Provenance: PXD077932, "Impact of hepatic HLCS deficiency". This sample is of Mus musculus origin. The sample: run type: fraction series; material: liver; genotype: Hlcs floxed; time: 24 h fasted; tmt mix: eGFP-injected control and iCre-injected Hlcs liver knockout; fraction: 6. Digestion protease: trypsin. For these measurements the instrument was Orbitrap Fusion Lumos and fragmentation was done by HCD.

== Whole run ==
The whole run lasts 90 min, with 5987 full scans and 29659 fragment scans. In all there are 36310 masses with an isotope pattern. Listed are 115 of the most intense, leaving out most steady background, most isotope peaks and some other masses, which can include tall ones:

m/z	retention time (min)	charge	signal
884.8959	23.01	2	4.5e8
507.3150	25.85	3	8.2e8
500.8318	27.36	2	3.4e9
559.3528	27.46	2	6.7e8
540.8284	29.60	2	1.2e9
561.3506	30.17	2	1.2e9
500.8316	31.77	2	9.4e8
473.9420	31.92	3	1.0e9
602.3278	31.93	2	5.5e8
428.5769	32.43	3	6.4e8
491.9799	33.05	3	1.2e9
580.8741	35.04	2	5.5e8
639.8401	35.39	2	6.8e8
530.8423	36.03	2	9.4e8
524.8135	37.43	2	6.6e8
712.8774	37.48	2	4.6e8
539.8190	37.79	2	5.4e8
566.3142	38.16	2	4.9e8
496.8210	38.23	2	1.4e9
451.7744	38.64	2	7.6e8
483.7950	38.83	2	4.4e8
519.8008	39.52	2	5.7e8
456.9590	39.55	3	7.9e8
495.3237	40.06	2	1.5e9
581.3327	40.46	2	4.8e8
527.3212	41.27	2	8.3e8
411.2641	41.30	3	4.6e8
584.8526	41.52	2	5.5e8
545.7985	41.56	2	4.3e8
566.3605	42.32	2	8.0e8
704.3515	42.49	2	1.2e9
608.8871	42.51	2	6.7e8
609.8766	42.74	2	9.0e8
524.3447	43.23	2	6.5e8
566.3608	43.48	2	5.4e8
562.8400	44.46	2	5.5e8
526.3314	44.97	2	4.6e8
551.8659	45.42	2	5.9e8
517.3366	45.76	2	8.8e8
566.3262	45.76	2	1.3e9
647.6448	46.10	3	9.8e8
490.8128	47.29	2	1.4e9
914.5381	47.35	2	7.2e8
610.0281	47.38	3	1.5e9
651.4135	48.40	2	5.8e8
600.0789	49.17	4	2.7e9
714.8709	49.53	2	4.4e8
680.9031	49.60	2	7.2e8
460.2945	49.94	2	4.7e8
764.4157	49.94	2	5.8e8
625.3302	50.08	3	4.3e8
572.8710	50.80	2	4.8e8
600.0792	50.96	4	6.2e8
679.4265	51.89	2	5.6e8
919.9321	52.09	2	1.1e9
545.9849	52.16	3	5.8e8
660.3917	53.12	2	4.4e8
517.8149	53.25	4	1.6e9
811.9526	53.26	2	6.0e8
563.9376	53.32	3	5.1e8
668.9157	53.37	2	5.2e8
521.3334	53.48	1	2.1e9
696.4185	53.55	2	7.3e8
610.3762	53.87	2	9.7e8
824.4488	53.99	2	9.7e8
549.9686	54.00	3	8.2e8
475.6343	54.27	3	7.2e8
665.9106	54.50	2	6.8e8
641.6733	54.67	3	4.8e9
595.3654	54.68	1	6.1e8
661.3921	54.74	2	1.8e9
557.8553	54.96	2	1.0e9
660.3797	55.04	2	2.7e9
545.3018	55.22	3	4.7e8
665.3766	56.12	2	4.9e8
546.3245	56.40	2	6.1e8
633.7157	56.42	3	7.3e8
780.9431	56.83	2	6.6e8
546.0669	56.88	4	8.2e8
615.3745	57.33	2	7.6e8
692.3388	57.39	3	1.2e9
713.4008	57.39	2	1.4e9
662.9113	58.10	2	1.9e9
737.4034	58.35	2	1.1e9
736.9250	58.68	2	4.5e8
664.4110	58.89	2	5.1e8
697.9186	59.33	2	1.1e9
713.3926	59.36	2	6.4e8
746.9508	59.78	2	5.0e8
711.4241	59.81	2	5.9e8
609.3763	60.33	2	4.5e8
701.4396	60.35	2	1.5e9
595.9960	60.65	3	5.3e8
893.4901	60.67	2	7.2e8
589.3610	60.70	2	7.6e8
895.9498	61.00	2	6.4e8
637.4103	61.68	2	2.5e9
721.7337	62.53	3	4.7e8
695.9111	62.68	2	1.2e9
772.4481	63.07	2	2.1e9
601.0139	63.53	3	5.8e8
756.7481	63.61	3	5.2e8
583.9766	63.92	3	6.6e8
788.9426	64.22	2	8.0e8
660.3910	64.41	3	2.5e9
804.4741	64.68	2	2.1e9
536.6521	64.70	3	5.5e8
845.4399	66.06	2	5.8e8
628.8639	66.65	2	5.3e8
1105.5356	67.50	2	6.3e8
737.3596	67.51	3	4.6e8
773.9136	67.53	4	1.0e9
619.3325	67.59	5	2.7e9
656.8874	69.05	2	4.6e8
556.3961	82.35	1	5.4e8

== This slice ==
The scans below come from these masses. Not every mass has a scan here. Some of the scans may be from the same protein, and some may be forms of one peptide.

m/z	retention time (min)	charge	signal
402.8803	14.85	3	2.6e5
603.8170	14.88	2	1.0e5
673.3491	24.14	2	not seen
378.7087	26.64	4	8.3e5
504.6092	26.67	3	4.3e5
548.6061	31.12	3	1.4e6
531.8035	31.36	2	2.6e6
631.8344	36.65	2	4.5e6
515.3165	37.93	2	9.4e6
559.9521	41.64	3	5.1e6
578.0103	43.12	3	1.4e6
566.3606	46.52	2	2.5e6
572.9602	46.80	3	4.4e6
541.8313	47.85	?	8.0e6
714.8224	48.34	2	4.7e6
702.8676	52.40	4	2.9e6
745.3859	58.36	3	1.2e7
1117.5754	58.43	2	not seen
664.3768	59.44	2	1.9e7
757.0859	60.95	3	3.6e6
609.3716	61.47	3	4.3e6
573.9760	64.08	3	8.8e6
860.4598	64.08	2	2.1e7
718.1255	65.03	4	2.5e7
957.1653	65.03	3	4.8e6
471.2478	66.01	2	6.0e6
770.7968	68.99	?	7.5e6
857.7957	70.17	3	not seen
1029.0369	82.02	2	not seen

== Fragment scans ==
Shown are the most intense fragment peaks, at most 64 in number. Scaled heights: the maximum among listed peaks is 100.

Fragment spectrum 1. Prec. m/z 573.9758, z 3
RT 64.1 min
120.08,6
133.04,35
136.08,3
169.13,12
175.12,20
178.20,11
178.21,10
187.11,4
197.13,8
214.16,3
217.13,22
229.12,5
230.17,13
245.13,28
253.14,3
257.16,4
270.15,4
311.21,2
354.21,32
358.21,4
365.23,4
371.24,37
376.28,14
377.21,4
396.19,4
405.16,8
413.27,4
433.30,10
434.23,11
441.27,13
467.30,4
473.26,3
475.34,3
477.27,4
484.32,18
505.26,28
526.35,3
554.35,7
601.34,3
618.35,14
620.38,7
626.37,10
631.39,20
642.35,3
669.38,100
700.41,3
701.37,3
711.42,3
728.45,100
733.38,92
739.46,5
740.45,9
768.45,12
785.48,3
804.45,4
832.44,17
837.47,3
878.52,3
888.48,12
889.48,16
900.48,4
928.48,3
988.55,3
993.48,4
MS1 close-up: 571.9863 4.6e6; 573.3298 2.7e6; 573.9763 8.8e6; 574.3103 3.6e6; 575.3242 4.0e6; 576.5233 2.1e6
What each peak is: y1 +R = 175.12, y3 +PV = 371.24, y4 +I = 484.32, y5 +F = 631.39, y6 +P = 728.45, y7 +C[+57.0215] = 888.48, b1 +[+229.1629]-M[+15.9949] = 377.21, b2 +G = 434.23, b3 +A = 505.26, b4 +L = 618.35, b5 +D = 733.38, b6 +V = 832.44, y2-17 = 257.16, y3-17 = 354.21, y4-17 = 467.30, y6-17 = 711.42, b3-64 = 441.27, b4-64 = 554.35, b5-64 = 669.38, b6-64 = 768.45, b7-64 = 928.48, a3 = 477.27, a6 = 804.45, int. PV-28 = 169.13, int. PV = 197.13, int. PF-28 = 217.13, int. LD = 229.12, int. PF = 245.13, int. PFI = 358.21, int. C[+57.0215]PF = 405.16, F immonium = 120.08, C(cam) immonium = 133.04, tag ion = 230.17
Best candidate: [+229.1629]-M[+15.9949]GALDVC[+57.0215]PFIPVR - firm, 99%
Source protein: Formimidoyltransferase-cyclodeaminase (Ftcd, Q91XD4)

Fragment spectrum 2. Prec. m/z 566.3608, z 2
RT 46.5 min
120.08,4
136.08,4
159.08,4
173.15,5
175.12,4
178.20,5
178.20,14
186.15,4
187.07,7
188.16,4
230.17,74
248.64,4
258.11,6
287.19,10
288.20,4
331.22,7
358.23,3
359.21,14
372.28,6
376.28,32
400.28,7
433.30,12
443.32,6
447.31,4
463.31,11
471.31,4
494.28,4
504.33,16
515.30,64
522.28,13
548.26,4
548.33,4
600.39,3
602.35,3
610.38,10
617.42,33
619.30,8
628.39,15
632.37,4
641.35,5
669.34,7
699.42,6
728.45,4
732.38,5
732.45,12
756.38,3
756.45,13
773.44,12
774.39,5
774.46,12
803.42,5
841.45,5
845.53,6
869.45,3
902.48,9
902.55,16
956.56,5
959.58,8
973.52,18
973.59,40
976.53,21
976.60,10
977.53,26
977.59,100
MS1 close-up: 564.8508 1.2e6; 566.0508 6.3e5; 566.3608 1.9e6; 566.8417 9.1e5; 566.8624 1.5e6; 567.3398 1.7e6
What each peak is: y1 +K[+229.1629] = 376.28, y2 +G = 433.30, y3 +D = 548.33, y5 +AL = 732.45, y6 +I = 845.53, b1 +[+229.1629]-G = 287.19, b2 +I = 400.28, b3 +A = 471.31, b5 +LD = 699.42, b6 +G = 756.45, a2 = 372.28, a3 = 443.32, a6 = 728.45, tag ion = 230.17
Best candidate: [+229.1629]-GIALDGK[+229.1629] - tentative, 45% or [+229.1629]-GLALDGK[+229.1629] - tentative, 45%
Leucine and isoleucine cannot be told apart here.
Source protein: S-arrestin (Sag, P20443) (or a close relative)

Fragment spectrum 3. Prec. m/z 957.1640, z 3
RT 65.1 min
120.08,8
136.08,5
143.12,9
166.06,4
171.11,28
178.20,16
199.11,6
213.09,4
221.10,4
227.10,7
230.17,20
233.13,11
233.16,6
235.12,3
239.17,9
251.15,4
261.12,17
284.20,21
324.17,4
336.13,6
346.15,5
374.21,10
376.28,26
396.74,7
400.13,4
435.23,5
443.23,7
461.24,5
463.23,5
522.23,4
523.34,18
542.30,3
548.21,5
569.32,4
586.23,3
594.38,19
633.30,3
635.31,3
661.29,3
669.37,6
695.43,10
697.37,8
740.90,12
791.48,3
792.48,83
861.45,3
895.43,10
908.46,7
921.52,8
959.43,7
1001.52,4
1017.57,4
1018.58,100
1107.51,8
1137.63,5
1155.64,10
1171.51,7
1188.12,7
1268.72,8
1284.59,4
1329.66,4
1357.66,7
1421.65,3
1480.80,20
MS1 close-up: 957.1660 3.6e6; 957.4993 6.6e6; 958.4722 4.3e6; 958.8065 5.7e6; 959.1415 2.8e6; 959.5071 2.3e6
What each peak is: y1 +K[+229.1629] = 376.28, y2 +F = 523.34, y3 +A = 594.38, y4 +T = 695.43, y5 +P = 792.48, y5(2+) = 396.74, y6 +E = 921.52, y7 +P = 1018.58, y8 +H = 1155.64, y9 +I = 1268.72, y11 +PD = 1480.80, y11(2+) = 740.90, b2 +VA = 171.11, b3 +L = 284.20, y8-18 = 1137.63, y8-18(2+) = 569.32, a2 = 143.12, int. PT = 199.11, int. DP = 213.09, int. PE = 227.10, int. PY-28 = 233.13, int. HP = 235.12, int. IH = 251.15, int. PY = 261.12, int. SVH = 324.17, int. PYL = 374.21, int. HM[+15.9949]D = 400.13, int. PYLS = 461.24, int. PDIH = 463.23, int. PYLSVH = 697.37, F immonium = 120.08, Y immonium = 136.08, tag ion = 230.17
Best candidate: VALFPYLSVHM[+15.9949]DPDIHPEPTAFK[+229.1629] - good, 95%
Source protein: 7-alpha-hydroxycholest-4-en-3-one 12-alpha-hydroxylase (Cyp8b1, O88962)

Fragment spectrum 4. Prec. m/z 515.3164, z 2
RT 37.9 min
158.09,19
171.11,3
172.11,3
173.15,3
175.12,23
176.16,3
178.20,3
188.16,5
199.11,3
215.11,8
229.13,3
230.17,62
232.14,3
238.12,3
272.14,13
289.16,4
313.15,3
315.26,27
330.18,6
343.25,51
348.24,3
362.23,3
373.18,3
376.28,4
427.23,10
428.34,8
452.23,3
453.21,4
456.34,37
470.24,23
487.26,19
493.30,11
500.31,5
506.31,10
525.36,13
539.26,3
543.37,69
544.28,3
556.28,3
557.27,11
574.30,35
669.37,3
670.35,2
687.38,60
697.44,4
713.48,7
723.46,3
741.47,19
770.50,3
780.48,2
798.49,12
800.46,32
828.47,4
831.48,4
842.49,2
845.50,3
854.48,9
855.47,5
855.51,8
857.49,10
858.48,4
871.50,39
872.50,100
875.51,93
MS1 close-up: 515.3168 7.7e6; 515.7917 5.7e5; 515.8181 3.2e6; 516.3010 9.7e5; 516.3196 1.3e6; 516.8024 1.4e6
What each peak is: y1 +R = 175.12, y2 +G = 232.14, y3 +G = 289.16, y5 +PT = 487.26, y6 +S = 574.30, y7 +I = 687.38, b1 +[+229.1629]-L = 343.25, b2 +I = 456.34, b3 +S = 543.37, b5 +PT = 741.47, b6 +G = 798.49, b7 +G = 855.51, y1-17 = 158.09, y2-17 = 215.11, y3-17 = 272.14, y4-17 = 373.18, y5-17 = 470.24, y6-18 = 556.28, y6-17 = 557.27, y7-18 = 669.37, y7-17 = 670.35, b3-18 = 525.36, b5-18 = 723.46, b6-18 = 780.48, a1 = 315.26, a2 = 428.34, a5 = 713.48, a6 = 770.50, precursor-18(2+) = 506.31, int. PT-28 = 171.11, int. PT = 199.11, int. PTGG = 313.15, tag ion = 230.17
Best candidate: [+229.1629]-LISPTGGR - firm, 99%
Source protein: Protein transport protein Sec24A (Sec24a, Q3U2P1)

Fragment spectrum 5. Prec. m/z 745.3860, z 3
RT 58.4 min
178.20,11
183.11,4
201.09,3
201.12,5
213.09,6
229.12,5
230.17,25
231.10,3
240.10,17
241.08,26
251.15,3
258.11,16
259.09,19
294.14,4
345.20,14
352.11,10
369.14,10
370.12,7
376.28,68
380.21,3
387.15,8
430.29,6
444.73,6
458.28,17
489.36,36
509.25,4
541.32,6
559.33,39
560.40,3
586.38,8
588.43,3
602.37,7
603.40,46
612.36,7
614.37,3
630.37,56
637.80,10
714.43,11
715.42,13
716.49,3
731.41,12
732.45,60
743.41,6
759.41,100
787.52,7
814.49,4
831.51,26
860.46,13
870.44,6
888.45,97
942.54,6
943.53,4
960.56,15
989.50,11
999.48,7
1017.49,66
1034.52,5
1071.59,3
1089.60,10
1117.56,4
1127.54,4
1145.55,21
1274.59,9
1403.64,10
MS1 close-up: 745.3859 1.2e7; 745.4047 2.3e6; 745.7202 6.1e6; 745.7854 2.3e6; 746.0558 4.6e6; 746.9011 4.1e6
What each peak is: y1 +K[+229.1629] = 376.28, y2 +L = 489.36, y3 +N = 603.40, y4 +E = 732.45, y5 +V = 831.51, y6 +E = 960.56, y7 +E = 1089.60, b1 +[+229.1629]-D = 345.20, b2 +I = 458.28, b3 +T = 559.33, b4 +A = 630.37, b5 +E = 759.41, b6 +E = 888.45, b7 +E = 1017.49, b8 +Q = 1145.55, b9 +E = 1274.59, b10 +E = 1403.64, y3-17 = 586.38, y4-18 = 714.43, y4-17 = 715.42, y5-17 = 814.49, y6-18 = 942.54, y6-17 = 943.53, y7-18 = 1071.59, b3-18 = 541.32, b4-18 = 612.36, b6-18 = 870.44, b7-18 = 999.48, b8-18 = 1127.54, a2 = 430.29, a4 = 602.37, a5 = 731.41, a6 = 860.46, a7 = 989.50, a8 = 1117.56, int. AE = 201.09, int. EV-28 = 201.12, int. EV = 229.12, int. EE-28 = 231.10, int. EQ-18 = 240.10, int. EE-18 = 241.08, int. EQ = 258.11, int. EE = 259.09, int. EEQ-18 = 369.14, int. EEQ = 387.15, tag ion = 230.17
Best candidate: [+229.1629]-DITAEEEQEEVENLK[+229.1629] - firm, 99%
Source protein: Pantothenate kinase 1 (Pank1, Q8K4K6)

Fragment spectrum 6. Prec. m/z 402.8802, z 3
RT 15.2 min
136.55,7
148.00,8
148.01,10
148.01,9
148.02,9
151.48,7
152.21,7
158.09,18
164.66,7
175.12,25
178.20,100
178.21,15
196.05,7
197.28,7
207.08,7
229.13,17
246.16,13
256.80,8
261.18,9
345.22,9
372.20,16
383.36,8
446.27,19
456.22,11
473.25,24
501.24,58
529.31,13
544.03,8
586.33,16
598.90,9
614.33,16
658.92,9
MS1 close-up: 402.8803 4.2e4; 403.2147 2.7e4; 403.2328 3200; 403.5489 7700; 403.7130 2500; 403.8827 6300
What each peak is: y1 +R = 175.12, y2 +A = 246.16, y3 +V = 345.22, y4 +T = 446.27, b3(2+) +RAS = 158.09, b4 +G = 372.20, b5 +E = 501.24, b6 +L = 614.33, y2-17 = 229.13, y5-64 = 529.31, a5 = 473.25, a6 = 586.33
Best candidate: RASGELM[+15.9949]TVAR - firm, 99%
Source protein: Glutamate--cysteine ligase catalytic subunit (Gclc, P97494)

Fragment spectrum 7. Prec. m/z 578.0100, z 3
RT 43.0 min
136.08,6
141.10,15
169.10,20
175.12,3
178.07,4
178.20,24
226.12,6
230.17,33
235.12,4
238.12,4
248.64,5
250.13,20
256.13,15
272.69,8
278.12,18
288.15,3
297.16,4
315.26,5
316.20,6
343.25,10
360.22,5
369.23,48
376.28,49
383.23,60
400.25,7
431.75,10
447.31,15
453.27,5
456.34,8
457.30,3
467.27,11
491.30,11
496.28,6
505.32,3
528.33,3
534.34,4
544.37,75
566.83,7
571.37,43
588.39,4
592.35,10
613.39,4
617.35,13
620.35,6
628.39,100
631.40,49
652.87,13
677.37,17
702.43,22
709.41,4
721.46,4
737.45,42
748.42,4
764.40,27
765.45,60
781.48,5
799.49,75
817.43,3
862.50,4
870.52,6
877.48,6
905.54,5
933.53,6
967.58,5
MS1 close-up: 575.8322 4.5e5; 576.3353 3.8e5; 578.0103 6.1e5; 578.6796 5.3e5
What each peak is: y1 +K[+229.1629] = 376.28, y2 +A = 447.31, y3 +P = 544.37, y3(2+) = 272.69, y4 +S = 631.40, y4(2+) = 316.20, y5 +A = 702.43, y6 +P = 799.49, y6(2+) = 400.25, y7 +A = 870.52, y8 +P = 967.58, b1 +[+229.1629]-L = 343.25, b2 +L = 456.34, b3 +D = 571.37, b4 +G = 628.39, b5 +H = 765.45, b5(2+) = 383.23, b6 +P = 862.50, b6(2+) = 431.75, b7 +A = 933.53, b7(2+) = 467.27, y4-18 = 613.39, y6-18 = 781.48, a1 = 315.26, a5 = 737.45, a7 = 905.54, int. PA-28 = 141.10, int. PA = 169.10, int. HP = 235.12, int. PAS-18 = 238.12, int. PAS = 256.13, tag ion = 230.17
Best candidate: [+229.1629]-LLDGHPAPASPAK[+229.1629] - firm, 99%
Source protein: Transmembrane protein 176B (Tmem176b, Q9R1Q6)

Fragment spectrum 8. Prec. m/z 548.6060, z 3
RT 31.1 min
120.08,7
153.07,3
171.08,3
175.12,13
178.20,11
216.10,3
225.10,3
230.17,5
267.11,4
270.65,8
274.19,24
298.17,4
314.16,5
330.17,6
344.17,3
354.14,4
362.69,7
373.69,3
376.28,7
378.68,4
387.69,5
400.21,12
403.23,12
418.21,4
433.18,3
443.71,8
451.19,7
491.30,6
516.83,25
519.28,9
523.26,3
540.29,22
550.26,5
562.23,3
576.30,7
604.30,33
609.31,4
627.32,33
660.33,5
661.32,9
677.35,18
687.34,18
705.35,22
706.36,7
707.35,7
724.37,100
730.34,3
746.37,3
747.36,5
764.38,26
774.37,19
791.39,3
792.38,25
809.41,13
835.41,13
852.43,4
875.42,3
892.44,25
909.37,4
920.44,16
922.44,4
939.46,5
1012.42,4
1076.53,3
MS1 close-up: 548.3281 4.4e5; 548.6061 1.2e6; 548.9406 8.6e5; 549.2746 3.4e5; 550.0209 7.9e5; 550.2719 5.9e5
What each peak is: y1 +R = 175.12, y2 +V = 274.19, y3 +E = 403.23, y4 +H = 540.29, y4(2+) = 270.65, y5 +S = 627.32, y5(2+) = 314.16, y6 +P = 724.37, y6(2+) = 362.69, y7 +Q = 852.43, y8 +S = 939.46, b3 +RWG = 400.21, b5 +FG = 604.30, b6 +T = 705.35, b7 +S = 792.38, b8 +Q = 920.44, y4-17 = 523.26, y5-18 = 609.31, y6-18 = 706.36, y6-17 = 707.35, y7-17 = 835.41, y7-17(2+) = 418.21, y8-17 = 922.44, b6-18 = 687.34, b6-18(2+) = 344.17, b7-18 = 774.37, b7-18(2+) = 387.69, a5 = 576.30, a6 = 677.35, a7 = 764.38, a8 = 892.44, int. SQ = 216.10, int. SH = 225.10, int. HE = 267.11, int. SHE = 354.14, int. PSHE = 451.19, int. PSHEV = 550.26, F immonium = 120.08
Best candidate: RWGFGTSQPSHEVR - firm, 99%
Source protein: 7-alpha-hydroxycholest-4-en-3-one 12-alpha-hydroxylase (Cyp8b1, O88962)

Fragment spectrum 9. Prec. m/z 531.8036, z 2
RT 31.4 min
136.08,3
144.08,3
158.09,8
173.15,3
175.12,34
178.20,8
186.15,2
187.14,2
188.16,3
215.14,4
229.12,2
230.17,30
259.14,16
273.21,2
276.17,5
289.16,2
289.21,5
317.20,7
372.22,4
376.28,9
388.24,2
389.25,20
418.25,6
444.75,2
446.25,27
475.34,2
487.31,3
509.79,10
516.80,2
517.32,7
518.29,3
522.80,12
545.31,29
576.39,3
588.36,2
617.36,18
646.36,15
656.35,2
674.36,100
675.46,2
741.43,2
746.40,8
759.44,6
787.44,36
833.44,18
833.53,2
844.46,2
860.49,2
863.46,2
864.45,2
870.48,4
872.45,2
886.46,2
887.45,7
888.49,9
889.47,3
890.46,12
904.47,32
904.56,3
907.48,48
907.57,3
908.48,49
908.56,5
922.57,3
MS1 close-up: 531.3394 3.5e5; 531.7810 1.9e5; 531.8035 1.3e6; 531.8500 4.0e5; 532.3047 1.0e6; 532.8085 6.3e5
What each peak is: y1 +R = 175.12, y2 +T = 276.17, y3 +L = 389.25, y4 +E = 518.29, y5 +V = 617.36, y6 +E = 746.40, b1 +[+229.1629]-S = 317.20, b2 +E = 446.25, b3 +V = 545.31, b4 +E = 674.36, b5 +L = 787.44, b6 +T = 888.49, y1-17 = 158.09, y2-17 = 259.14, y3-17 = 372.22, b4-18 = 656.35, b6-18 = 870.48, a1 = 289.21, a2 = 418.25, a3 = 517.32, a4 = 646.36, a5 = 759.44, a6 = 860.49, precursor-18(2+) = 522.80, int. LT-28 = 187.14, int. LT = 215.14, int. EV = 229.12, tag ion = 230.17
Best candidate: [+229.1629]-SEVELTR - firm, 99%
Source protein: GMP reductase 2 (Gmpr2, Q99L27) (or a close relative)

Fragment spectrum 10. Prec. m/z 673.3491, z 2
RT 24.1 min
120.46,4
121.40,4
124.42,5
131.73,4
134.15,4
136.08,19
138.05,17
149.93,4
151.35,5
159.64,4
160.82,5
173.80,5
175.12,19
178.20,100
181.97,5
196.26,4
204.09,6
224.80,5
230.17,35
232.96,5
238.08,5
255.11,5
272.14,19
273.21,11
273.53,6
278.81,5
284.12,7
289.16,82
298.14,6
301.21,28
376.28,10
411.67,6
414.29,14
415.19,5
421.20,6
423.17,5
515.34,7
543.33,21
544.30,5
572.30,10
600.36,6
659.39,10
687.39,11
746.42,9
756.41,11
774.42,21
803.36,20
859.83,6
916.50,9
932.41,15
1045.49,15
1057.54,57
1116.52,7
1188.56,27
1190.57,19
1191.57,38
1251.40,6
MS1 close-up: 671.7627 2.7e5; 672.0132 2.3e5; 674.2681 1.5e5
What each peak is: y1 +R = 175.12, y2 +N = 289.16, y8 = 803.36, y9 +E = 932.41, y10 +I = 1045.49, b1 +[+229.1629]-A = 301.21, b2 +I = 414.29, b3 +E = 543.33, b4 +G = 600.36, b5 +S = 687.39, b6 +S = 774.42, b9 +PAD = 1057.54, y2-17 = 272.14, b6-18 = 756.41, a1 = 273.21, a3 = 515.34, a5 = 659.39, a6 = 746.42, int. PAD = 284.12, tag ion = 230.17
Best candidate: [+229.1629]-AIEGSSPADNR - firm, 99%
Source protein: Phosphatidylinositol-3,5-bisphosphate 3-phosphatase MTMR6 (Mtmr6, Q8VE11)

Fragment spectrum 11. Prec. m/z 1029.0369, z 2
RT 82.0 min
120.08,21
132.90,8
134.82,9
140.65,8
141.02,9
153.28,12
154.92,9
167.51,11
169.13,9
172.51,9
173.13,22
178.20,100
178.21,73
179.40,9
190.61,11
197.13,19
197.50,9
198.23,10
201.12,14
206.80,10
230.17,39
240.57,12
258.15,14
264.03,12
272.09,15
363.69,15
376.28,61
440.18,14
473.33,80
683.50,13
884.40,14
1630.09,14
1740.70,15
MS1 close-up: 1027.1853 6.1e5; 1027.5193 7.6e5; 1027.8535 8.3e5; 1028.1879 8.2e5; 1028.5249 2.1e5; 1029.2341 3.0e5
What each peak is: no assignments
Best candidate: unknown

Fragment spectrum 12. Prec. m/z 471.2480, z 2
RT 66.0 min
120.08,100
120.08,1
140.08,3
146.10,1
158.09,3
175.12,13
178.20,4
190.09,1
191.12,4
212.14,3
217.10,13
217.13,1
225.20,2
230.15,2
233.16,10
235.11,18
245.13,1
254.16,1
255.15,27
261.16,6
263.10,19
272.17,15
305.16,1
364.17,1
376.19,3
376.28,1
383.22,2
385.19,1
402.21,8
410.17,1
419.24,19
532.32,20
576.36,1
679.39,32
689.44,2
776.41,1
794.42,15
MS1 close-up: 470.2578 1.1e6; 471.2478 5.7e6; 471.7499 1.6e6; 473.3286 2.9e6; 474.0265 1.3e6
What each peak is: y1 +R = 175.12, y2 +P = 272.17, y3 +F = 419.24, y4 +L = 532.32, y5 +F = 679.39, y6 +D = 794.42, b2 +FD = 263.10, b3 +F = 410.17, y1-17 = 158.09, y2-18 = 254.16, y2-17 = 255.15, y3-17 = 402.21, y6-18 = 776.41, a2 = 235.11, int. FP-28 = 217.13, int. FL-28 = 233.16, int. FP = 245.13, int. FL = 261.16, int. DFL = 376.19, F immonium = 120.08
Best candidate: FDFLFPR - firm, 99%
Source protein: 7-alpha-hydroxycholest-4-en-3-one 12-alpha-hydroxylase (Cyp8b1, O88962)

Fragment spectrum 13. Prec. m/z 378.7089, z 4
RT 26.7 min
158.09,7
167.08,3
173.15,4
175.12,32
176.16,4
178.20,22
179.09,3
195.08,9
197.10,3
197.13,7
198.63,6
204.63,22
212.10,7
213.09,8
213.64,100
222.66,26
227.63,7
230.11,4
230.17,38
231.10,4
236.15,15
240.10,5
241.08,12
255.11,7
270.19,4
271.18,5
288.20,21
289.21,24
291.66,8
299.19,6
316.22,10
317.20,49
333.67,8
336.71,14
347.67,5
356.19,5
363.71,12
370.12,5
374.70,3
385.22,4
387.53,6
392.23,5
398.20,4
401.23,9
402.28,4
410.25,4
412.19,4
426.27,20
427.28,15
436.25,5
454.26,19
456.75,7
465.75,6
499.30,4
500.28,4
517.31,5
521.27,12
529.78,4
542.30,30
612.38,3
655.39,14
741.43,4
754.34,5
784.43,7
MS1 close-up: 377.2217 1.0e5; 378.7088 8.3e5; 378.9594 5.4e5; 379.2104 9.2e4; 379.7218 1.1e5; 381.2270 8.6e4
What each peak is: y1 +R = 175.12, y2 +L = 288.20, y3(2+) +R = 222.66, y5(2+) +LD = 336.71, y6(2+) +E = 401.23, y7(2+) +E = 465.75, y8(2+) +Q = 529.78, b1 +[+229.1629]-S = 317.20, b2 +H = 454.26, b2(2+) = 227.63, b3(2+) +Q = 291.66, b4(2+) +E = 356.19, y1-17 = 158.09, y2-18 = 270.19, y2-17 = 271.18, y3-17 = 427.28, y4-17 = 542.30, y5-17 = 655.39, y6-17 = 784.43, y6-18(2+) = 392.23, y7-18(2+) = 456.75, y8-17(2+) = 521.27, b2-18 = 436.25, b4-17(2+) = 347.67, b5-17(2+) = 412.19, a1 = 289.21, a2 = 426.27, int. LDR = 385.22, tag ion = 230.17
Best candidate: [+229.1629]-SHQEELDRLR - firm, 99%
Source protein: FK506-binding protein 15 (Fkbp15, Q6P9Q6)

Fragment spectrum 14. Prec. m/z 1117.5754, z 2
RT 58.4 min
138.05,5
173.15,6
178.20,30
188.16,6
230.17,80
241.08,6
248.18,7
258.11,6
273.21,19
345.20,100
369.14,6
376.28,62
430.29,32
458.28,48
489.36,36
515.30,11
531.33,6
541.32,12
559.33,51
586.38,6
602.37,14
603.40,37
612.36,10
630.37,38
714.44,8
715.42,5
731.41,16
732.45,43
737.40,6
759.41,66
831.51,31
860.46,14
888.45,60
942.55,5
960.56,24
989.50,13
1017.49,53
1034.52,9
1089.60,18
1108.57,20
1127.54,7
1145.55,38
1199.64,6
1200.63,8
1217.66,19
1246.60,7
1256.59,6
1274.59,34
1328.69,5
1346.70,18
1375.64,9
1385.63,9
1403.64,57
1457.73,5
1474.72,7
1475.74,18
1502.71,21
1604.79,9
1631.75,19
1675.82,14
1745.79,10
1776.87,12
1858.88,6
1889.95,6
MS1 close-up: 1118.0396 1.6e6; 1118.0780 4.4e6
The same neutral mass as scan 5, in a different charge state and at about the same time. Shared peaks include scan 5's b10, y1, y2, y3, y4, y5, y6 and y7.
What each peak is: y1 +K[+229.1629] = 376.28, y2 +L = 489.36, y3 +N = 603.40, y4 +E = 732.45, y5 +V = 831.51, y6 +E = 960.56, y7 +E = 1089.60, y8 +Q = 1217.66, y9 +E = 1346.70, y10 +E = 1475.74, y11 +E = 1604.79, y12 +A = 1675.82, y13 +T = 1776.87, y14 +I = 1889.95, b1 +[+229.1629]-D = 345.20, b2 +I = 458.28, b3 +T = 559.33, b4 +A = 630.37, b5 +E = 759.41, b6 +E = 888.45, b7 +E = 1017.49, b8 +Q = 1145.55, b9 +E = 1274.59, b10 +E = 1403.64, b11 +V = 1502.71, b12 +E = 1631.75, b13 +N = 1745.79, b14 +L = 1858.88, y3-17 = 586.38, y4-18 = 714.44, y4-17 = 715.42, y6-18 = 942.55, y8-18 = 1199.64, y8-17 = 1200.63, y9-18 = 1328.69, y10-18 = 1457.73, b3-18 = 541.32, b4-18 = 612.36, b8-18 = 1127.54, b9-18 = 1256.59, b10-18 = 1385.63, a2 = 430.29, a3 = 531.33, a4 = 602.37, a5 = 731.41, a6 = 860.46, a7 = 989.50, a9 = 1246.60, a10 = 1375.64, a11 = 1474.72, precursor-18(2+) = 1108.57, int. EQ = 258.11, tag ion = 230.17
Best candidate: [+229.1629]-DITAEEEQEEVENLK[+229.1629] - firm, 99%
Source protein: Pantothenate kinase 1 (Pank1, Q8K4K6)

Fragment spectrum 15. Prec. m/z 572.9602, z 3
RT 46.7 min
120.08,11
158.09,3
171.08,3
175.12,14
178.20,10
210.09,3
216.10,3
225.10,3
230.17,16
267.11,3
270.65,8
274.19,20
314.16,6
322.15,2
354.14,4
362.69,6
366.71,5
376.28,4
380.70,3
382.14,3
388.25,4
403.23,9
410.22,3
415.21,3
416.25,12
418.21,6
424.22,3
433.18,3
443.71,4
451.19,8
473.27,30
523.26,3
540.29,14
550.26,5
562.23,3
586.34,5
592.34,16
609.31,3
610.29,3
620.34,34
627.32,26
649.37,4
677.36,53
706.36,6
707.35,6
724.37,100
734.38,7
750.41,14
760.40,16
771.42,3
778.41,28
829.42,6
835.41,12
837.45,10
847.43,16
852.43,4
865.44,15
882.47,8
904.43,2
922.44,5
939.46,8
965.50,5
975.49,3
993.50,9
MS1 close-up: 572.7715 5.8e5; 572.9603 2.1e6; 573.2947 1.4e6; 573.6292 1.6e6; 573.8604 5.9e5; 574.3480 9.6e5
Relative to scan 8, the neutral mass is about 73.06 Da heavier. The peaks in common include that scan's y4, y4(2+), y5, y5(2+), y6, y6(2+), y7 and y8. Moved by the same mass: scan 8's b3 to 473.27 (b2 here), b5 to 677.36 (b4 here), b6 to 778.41 (b5 here), b7 to 865.44 (b6 here), b8 to 993.50 (b7 here).
What each peak is: y1 +R = 175.12, y2 +V = 274.19, y3 +E = 403.23, y4 +H = 540.29, y4(2+) = 270.65, y5 +S = 627.32, y5(2+) = 314.16, y6 +P = 724.37, y6(2+) = 362.69, y7 +Q = 852.43, y8 +S = 939.46, b1 +[+229.1629]-W = 416.25, b2 +G = 473.27, b3 +F = 620.34, b4 +G = 677.36, b5 +T = 778.41, b6 +S = 865.44, b7 +Q = 993.50, y1-17 = 158.09, y4-17 = 523.26, y5-18 = 609.31, y5-17 = 610.29, y6-18 = 706.36, y6-17 = 707.35, y7-17 = 835.41, y7-17(2+) = 418.21, y8-17 = 922.44, b5-18 = 760.40, b6-18 = 847.43, b7-18 = 975.49, a1 = 388.25, a3 = 592.34, a4 = 649.37, a5 = 750.41, a6 = 837.45, a7 = 965.50, int. SQ = 216.10, int. SH = 225.10, int. HE = 267.11, int. PSH = 322.15, int. SHE = 354.14, int. PSHE = 451.19, int. PSHEV = 550.26, F immonium = 120.08, tag ion = 230.17
Best candidate: [+229.1629]-WGFGTSQPSHEVR - firm, 99%
Source protein: 7-alpha-hydroxycholest-4-en-3-one 12-alpha-hydroxylase (Cyp8b1, O88962)

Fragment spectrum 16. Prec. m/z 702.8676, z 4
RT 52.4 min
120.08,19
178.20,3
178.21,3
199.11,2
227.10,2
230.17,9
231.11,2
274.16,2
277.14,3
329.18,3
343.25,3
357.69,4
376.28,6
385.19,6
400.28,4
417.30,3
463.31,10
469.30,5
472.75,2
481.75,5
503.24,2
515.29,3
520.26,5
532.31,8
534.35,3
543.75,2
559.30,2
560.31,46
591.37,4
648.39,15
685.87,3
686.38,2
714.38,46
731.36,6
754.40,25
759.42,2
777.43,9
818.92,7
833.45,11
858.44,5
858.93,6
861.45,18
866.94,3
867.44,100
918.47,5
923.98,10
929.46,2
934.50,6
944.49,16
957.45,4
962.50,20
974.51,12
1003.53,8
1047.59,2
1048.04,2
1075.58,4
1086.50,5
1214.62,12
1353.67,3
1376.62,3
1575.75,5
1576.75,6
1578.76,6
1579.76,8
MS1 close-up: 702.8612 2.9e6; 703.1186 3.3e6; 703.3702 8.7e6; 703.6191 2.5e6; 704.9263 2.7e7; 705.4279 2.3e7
What each peak is: y1 +K[+229.1629] = 376.28, y2 +S = 463.31, y3 +A = 534.35, y4 +G = 591.37, y5 +G = 648.39, y6 +E = 777.43, y8 +PE = 1003.53, y10 +PN = 1214.62, y11(2+) +R = 685.87, y12(2+) +H = 754.40, y13(2+) +E = 818.92, y14(2+) +P = 867.44, y15(2+) +L = 923.98, y16(2+) +T = 974.51, y17(2+) +F = 1048.04, b1 +[+229.1629]-L = 343.25, b2 +G = 400.28, b3 +C[+57.0215] = 560.31, b5 +PG = 714.38, b6 +F = 861.45, b7 +T = 962.50, b8 +L = 1075.58, y6-18 = 759.42, y14-18(2+) = 858.44, y14-17(2+) = 858.93, b7-18 = 944.49, a3 = 532.31, a5 = 686.38, a6 = 833.45, a7 = 934.50, a8 = 1047.59, int. PE-28 = 199.11, int. PE = 227.10, int. PEHR = 520.26, int. PEHRPN = 731.36, F immonium = 120.08, tag ion = 230.17
Best candidate: [+229.1629]-LGC[+57.0215]PGFTLPEHRPNPEEGGASK[+229.1629] - firm, 99%
Source protein: Glutamate--cysteine ligase catalytic subunit (Gclc, P97494)

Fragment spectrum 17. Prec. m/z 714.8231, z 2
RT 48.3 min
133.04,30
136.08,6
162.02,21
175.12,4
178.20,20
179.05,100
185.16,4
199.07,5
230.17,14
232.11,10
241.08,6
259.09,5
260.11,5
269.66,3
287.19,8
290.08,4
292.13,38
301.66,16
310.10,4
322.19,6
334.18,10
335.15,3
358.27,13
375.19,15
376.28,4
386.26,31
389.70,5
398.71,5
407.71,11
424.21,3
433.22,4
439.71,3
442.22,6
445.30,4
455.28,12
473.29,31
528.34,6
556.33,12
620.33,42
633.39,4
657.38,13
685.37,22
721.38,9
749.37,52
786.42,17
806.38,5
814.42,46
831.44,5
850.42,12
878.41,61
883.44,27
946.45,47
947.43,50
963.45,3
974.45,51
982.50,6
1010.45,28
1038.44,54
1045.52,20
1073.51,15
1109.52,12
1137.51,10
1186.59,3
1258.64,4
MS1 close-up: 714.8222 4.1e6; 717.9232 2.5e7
What each peak is: y1 +C[+57.0215] = 179.05, y2 +L = 292.13, b1 +[+229.1629]-G = 287.19, b2 +V = 386.26, b3 +S = 473.29, b4 +M[+15.9949] = 620.33, b5 +E = 749.37, b6 +E = 878.41, b7 +C[+57.0215] = 1038.44, b8 +V = 1137.51, b3-18 = 455.28, b4-64 = 556.33, b5-64 = 685.37, b6-64 = 814.42, b7-64 = 974.45, b8-64 = 1073.51, b9-64 = 1186.59, a2 = 358.27, a3 = 445.30, a5 = 721.38, a6 = 850.42, a7 = 1010.45, a8 = 1109.52, int. C[+57.0215]V-28 = 232.11, int. EE-18 = 241.08, int. EE = 259.09, int. C[+57.0215]V = 260.11, int. EC[+57.0215] = 290.08, C(cam) immonium = 133.04, tag ion = 230.17
Best candidate: [+229.1629]-GVSM[+15.9949]EEC[+57.0215]VLC[+57.0215] - firm, 99%
Source protein: Formimidoyltransferase-cyclodeaminase (Ftcd, Q91XD4)

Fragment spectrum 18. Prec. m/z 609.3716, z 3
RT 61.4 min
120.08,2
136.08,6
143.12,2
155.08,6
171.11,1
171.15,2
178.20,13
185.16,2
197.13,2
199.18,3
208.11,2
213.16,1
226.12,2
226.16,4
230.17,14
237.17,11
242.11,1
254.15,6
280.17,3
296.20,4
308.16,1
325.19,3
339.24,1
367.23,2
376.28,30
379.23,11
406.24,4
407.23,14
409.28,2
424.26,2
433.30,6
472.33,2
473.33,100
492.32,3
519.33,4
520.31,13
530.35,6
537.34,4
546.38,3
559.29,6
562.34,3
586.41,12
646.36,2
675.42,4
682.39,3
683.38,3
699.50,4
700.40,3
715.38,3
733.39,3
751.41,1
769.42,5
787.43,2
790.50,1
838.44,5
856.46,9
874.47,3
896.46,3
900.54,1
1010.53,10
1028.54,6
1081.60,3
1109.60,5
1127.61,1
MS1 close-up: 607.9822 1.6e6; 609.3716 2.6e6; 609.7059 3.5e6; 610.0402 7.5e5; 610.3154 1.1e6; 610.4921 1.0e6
What each peak is: no assignments
Best candidate: no peptide assigned

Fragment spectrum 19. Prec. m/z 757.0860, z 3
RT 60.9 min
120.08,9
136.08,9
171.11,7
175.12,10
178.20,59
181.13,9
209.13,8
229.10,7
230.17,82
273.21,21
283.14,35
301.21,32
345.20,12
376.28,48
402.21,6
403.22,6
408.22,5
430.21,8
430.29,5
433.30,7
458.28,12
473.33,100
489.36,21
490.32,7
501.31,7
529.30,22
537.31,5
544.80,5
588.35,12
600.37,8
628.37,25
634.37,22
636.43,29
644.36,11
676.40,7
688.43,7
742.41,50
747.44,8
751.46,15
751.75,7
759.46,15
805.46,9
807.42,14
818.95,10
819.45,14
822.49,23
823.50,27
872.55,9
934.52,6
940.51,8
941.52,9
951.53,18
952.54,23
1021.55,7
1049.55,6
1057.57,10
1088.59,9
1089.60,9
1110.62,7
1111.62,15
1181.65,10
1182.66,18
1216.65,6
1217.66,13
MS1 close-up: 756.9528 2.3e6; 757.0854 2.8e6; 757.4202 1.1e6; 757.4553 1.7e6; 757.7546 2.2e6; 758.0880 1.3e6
What each peak is: no assignments
Best candidate: none found

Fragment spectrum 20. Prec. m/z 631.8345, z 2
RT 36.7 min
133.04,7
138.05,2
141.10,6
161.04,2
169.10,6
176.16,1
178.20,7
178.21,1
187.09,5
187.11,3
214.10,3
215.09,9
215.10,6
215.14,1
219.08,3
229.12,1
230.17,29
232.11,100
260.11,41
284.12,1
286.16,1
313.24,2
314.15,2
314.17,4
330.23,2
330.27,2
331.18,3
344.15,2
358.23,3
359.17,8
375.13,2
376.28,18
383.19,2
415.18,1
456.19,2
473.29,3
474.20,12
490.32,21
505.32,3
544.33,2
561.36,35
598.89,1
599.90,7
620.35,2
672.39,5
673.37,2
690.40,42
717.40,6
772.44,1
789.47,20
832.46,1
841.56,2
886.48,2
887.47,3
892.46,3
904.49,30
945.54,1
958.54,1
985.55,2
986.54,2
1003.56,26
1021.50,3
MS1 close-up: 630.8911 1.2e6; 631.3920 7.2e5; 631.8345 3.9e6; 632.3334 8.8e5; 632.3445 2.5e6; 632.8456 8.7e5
What each peak is: y1 +K[+229.1629] = 376.28, y2 +N = 490.32, y3 +A = 561.36, y4 +E = 690.40, y5 +V = 789.47, y6 +D = 904.49, y7 +V = 1003.56, b2 +C[+57.0215]V = 260.11, b3 +V = 359.17, b4 +D = 474.20, y2-17 = 473.29, y3-17 = 544.33, y4-18 = 672.39, y4-17 = 673.37, y5-17 = 772.44, y6-18 = 886.48, y6-17 = 887.47, y7-18 = 985.55, y7-17 = 986.54, b4-18 = 456.19, a1 = 133.04, a2 = 232.11, a3 = 331.18, int. VD-28 = 187.11, int. VD = 215.10, int. VE = 229.12, int. VVD = 314.17, int. DVE = 344.15, int. DVEA = 415.18, tag ion = 230.17
Best candidate: C[+57.0215]VVDVEANK[+229.1629] - firm, 99%
Source protein: Kinesin family member 13B (Kif13b, A0A286YCV9)

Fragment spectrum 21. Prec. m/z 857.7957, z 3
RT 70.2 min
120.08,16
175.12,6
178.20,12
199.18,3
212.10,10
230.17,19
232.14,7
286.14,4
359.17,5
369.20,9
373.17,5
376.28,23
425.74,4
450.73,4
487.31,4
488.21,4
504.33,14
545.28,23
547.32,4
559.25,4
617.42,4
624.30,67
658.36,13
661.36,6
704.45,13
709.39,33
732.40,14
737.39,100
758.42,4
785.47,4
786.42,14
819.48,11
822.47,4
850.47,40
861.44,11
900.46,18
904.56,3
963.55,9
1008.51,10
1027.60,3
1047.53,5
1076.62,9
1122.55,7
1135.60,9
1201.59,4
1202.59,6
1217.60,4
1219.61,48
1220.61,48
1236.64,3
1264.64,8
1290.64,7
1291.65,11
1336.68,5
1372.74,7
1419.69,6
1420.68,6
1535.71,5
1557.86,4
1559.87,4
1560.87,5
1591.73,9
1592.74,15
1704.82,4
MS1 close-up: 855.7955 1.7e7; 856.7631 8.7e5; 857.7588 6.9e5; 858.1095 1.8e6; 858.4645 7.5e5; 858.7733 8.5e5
What each peak is: y1 +K[+229.1629] = 376.28, y2 +Q = 504.33, y3 +I = 617.42, y4 +S = 704.45, y5 +D = 819.48, y7 +SK[+42.0106] = 1076.62, b3 +[+229.1629]-EAD = 545.28, b4 +I = 658.36, b5 +Q = 786.42, b6 +N = 900.46, b7 +F = 1047.53, y2-17 = 487.31, b9-18 = 1217.60, int. SK[+42.0106]D = 373.17, F immonium = 120.08, tag ion = 230.17
Best candidate: [+229.1629]-EADIQNFTSFISK[+42.0106]DSIQK[+229.1629] - good, 90%
Source protein: Enoyl-CoA delta isomerase 1, mitochondrial (Eci1, P42125)

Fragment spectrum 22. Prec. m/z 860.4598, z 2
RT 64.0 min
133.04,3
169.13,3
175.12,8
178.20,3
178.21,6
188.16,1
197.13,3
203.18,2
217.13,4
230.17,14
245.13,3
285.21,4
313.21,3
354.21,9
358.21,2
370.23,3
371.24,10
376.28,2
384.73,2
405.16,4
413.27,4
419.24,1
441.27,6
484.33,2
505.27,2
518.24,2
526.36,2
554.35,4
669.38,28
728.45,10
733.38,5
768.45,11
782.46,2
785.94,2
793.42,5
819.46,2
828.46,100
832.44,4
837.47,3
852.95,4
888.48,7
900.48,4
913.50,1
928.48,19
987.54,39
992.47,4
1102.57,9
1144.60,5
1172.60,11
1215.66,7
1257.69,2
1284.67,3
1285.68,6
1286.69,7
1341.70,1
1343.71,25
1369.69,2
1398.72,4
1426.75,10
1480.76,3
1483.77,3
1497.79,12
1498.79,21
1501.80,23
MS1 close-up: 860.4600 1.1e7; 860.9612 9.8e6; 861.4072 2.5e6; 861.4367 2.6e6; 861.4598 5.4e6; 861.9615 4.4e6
The same neutral mass as scan 1, at another charge and at about the same time. Shared peaks include scan 1's b3, b5, b6, y1, y3, y4, y6 and y7.
What each peak is: y1 +R = 175.12, y3 +PV = 371.24, y4 +I = 484.33, y6 +PF = 728.45, y7 +C[+57.0215] = 888.48, y8 +V = 987.54, y9 +D = 1102.57, y10 +L = 1215.66, y11 +A = 1286.69, y12 +G = 1343.71, b3 +[+229.1629]-M[+15.9949]GA = 505.27, b5 +LD = 733.38, b6 +V = 832.44, b7 +C[+57.0215] = 992.47, y3-17 = 354.21, b2-64 = 370.23, b3-64 = 441.27, b4-64 = 554.35, b5-64 = 669.38, b6-64 = 768.45, b7-64 = 928.48, b9-64 = 1172.60, b10-64 = 1285.68, precursor-64(2+) = 828.46, int. PFI = 358.21, int. C[+57.0215]PF = 405.16, int. C[+57.0215]PFI = 518.24, C(cam) immonium = 133.04, tag ion = 230.17
Best candidate: [+229.1629]-M[+15.9949]GALDVC[+57.0215]PFIPVR - firm, 99%
Source protein: Formimidoyltransferase-cyclodeaminase (Ftcd, Q91XD4)

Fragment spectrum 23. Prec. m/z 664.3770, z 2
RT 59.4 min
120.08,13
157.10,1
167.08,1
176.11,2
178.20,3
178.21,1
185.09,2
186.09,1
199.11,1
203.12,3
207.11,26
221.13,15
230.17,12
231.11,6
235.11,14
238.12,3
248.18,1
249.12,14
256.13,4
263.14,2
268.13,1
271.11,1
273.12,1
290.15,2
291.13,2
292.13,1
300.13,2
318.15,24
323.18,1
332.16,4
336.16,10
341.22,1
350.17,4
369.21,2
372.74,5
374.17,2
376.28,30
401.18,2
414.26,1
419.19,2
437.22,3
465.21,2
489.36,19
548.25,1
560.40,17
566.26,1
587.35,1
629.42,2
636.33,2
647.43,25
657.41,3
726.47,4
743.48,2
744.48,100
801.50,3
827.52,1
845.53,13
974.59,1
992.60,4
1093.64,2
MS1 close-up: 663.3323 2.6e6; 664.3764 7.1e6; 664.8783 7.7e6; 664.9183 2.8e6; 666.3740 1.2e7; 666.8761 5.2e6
What each peak is: y1 +K[+229.1629] = 376.28, y2 +L = 489.36, y3 +A = 560.40, y4 +S = 647.43, y5 +P = 744.48, y5(2+) = 372.74, y6 +T = 845.53, y7 +F = 992.60, y8 +T = 1093.64, b2 +SF = 235.11, b3 +T = 336.16, y4-18 = 629.42, y5-18 = 726.47, y6-18 = 827.52, y6-18(2+) = 414.26, y7-18 = 974.59, b3-18 = 318.15, b4-18 = 465.21, b5-18 = 566.26, a2 = 207.11, int. PS-28 = 157.10, int. PS-18 = 167.08, int. PS = 185.09, int. TP = 199.11, int. FT-28 = 221.13, int. FT-18 = 231.11, int. PSA-18 = 238.12, int. FT = 249.12, int. PSA = 256.13, int. TFT-18 = 332.16, int. TFT = 350.17, int. PSAL = 369.21, F immonium = 120.08, tag ion = 230.17
Best candidate: SFTFTPSALK[+229.1629] - firm, 99%
Source protein: 7-alpha-hydroxycholest-4-en-3-one 12-alpha-hydroxylase (Cyp8b1, O88962)

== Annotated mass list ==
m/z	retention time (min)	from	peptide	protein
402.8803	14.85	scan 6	RASGELM[+15.9949]TVAR	Gclc
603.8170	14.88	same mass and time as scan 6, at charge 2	RASGELM[+15.9949]TVAR	Gclc
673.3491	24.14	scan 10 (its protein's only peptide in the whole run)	[+229.1629]-AIEGSSPADNR	Mtmr6 (rests on one peptide)
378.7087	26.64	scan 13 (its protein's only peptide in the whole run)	[+229.1629]-SHQEELDRLR	Fkbp15 (rests on one peptide)
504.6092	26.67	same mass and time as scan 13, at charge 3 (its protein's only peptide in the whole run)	[+229.1629]-SHQEELDRLR	Fkbp15 (rests on one peptide)
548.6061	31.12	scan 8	RWGFGTSQPSHEVR	Cyp8b1
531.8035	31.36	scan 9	[+229.1629]-SEVELTR	Gmpr2 (or a close relative)
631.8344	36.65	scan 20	C[+57.0215]VVDVEANK[+229.1629]	Kif13b
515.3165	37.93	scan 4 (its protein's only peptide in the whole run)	[+229.1629]-LISPTGGR	Sec24a (rests on one peptide)
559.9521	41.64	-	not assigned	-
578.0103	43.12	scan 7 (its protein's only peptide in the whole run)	[+229.1629]-LLDGHPAPASPAK[+229.1629]	Tmem176b (rests on one peptide)
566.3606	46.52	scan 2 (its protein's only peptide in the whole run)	[+229.1629]-GIALDGK[+229.1629] (I or L uncertain)	Sag (or a close relative) (rests on one peptide)
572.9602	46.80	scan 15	[+229.1629]-WGFGTSQPSHEVR	Cyp8b1
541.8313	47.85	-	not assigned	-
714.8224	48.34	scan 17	[+229.1629]-GVSM[+15.9949]EEC[+57.0215]VLC[+57.0215]	Ftcd
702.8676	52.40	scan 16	[+229.1629]-LGC[+57.0215]PGFTLPEHRPNPEEGGASK[+229.1629]	Gclc
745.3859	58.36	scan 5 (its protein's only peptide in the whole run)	[+229.1629]-DITAEEEQEEVENLK[+229.1629]	Pank1 (rests on one peptide)
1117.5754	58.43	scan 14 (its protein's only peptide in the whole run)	[+229.1629]-DITAEEEQEEVENLK[+229.1629]	Pank1 (rests on one peptide)
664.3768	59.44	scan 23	SFTFTPSALK[+229.1629]	Cyp8b1
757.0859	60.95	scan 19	not assigned	-
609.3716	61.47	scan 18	not assigned	-
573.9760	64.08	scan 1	[+229.1629]-M[+15.9949]GALDVC[+57.0215]PFIPVR	Ftcd
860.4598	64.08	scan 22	[+229.1629]-M[+15.9949]GALDVC[+57.0215]PFIPVR	Ftcd
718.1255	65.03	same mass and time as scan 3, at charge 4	VALFPYLSVHM[+15.9949]DPDIHPEPTAFK[+229.1629]	Cyp8b1
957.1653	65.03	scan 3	VALFPYLSVHM[+15.9949]DPDIHPEPTAFK[+229.1629]	Cyp8b1
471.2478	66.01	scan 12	FDFLFPR	Cyp8b1
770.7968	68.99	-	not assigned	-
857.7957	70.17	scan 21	[+229.1629]-EADIQNFTSFISK[+42.0106]DSIQK[+229.1629]	Eci1
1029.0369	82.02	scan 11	not assigned	-

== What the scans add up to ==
- Scans 1, 17 and 22: 2 peptides of Formimidoyltransferase-cyclodeaminase (Ftcd, Q91XD4). These scans cover residues 85-107 of its 541 residues.
- Scans 3, 8, 12, 15 and 23: 5 peptides of 7-alpha-hydroxycholest-4-en-3-one 12-alpha-hydroxylase (Cyp8b1, O88962). These scans cover residues 208-214, 325-334, 381-403 and 478-491 of its 500 residues.
- Scans 6 and 16: 2 peptides of Glutamate--cysteine ligase catalytic subunit (Gclc, P97494). These scans cover residues 150-171 and 565-575 of its 637 residues.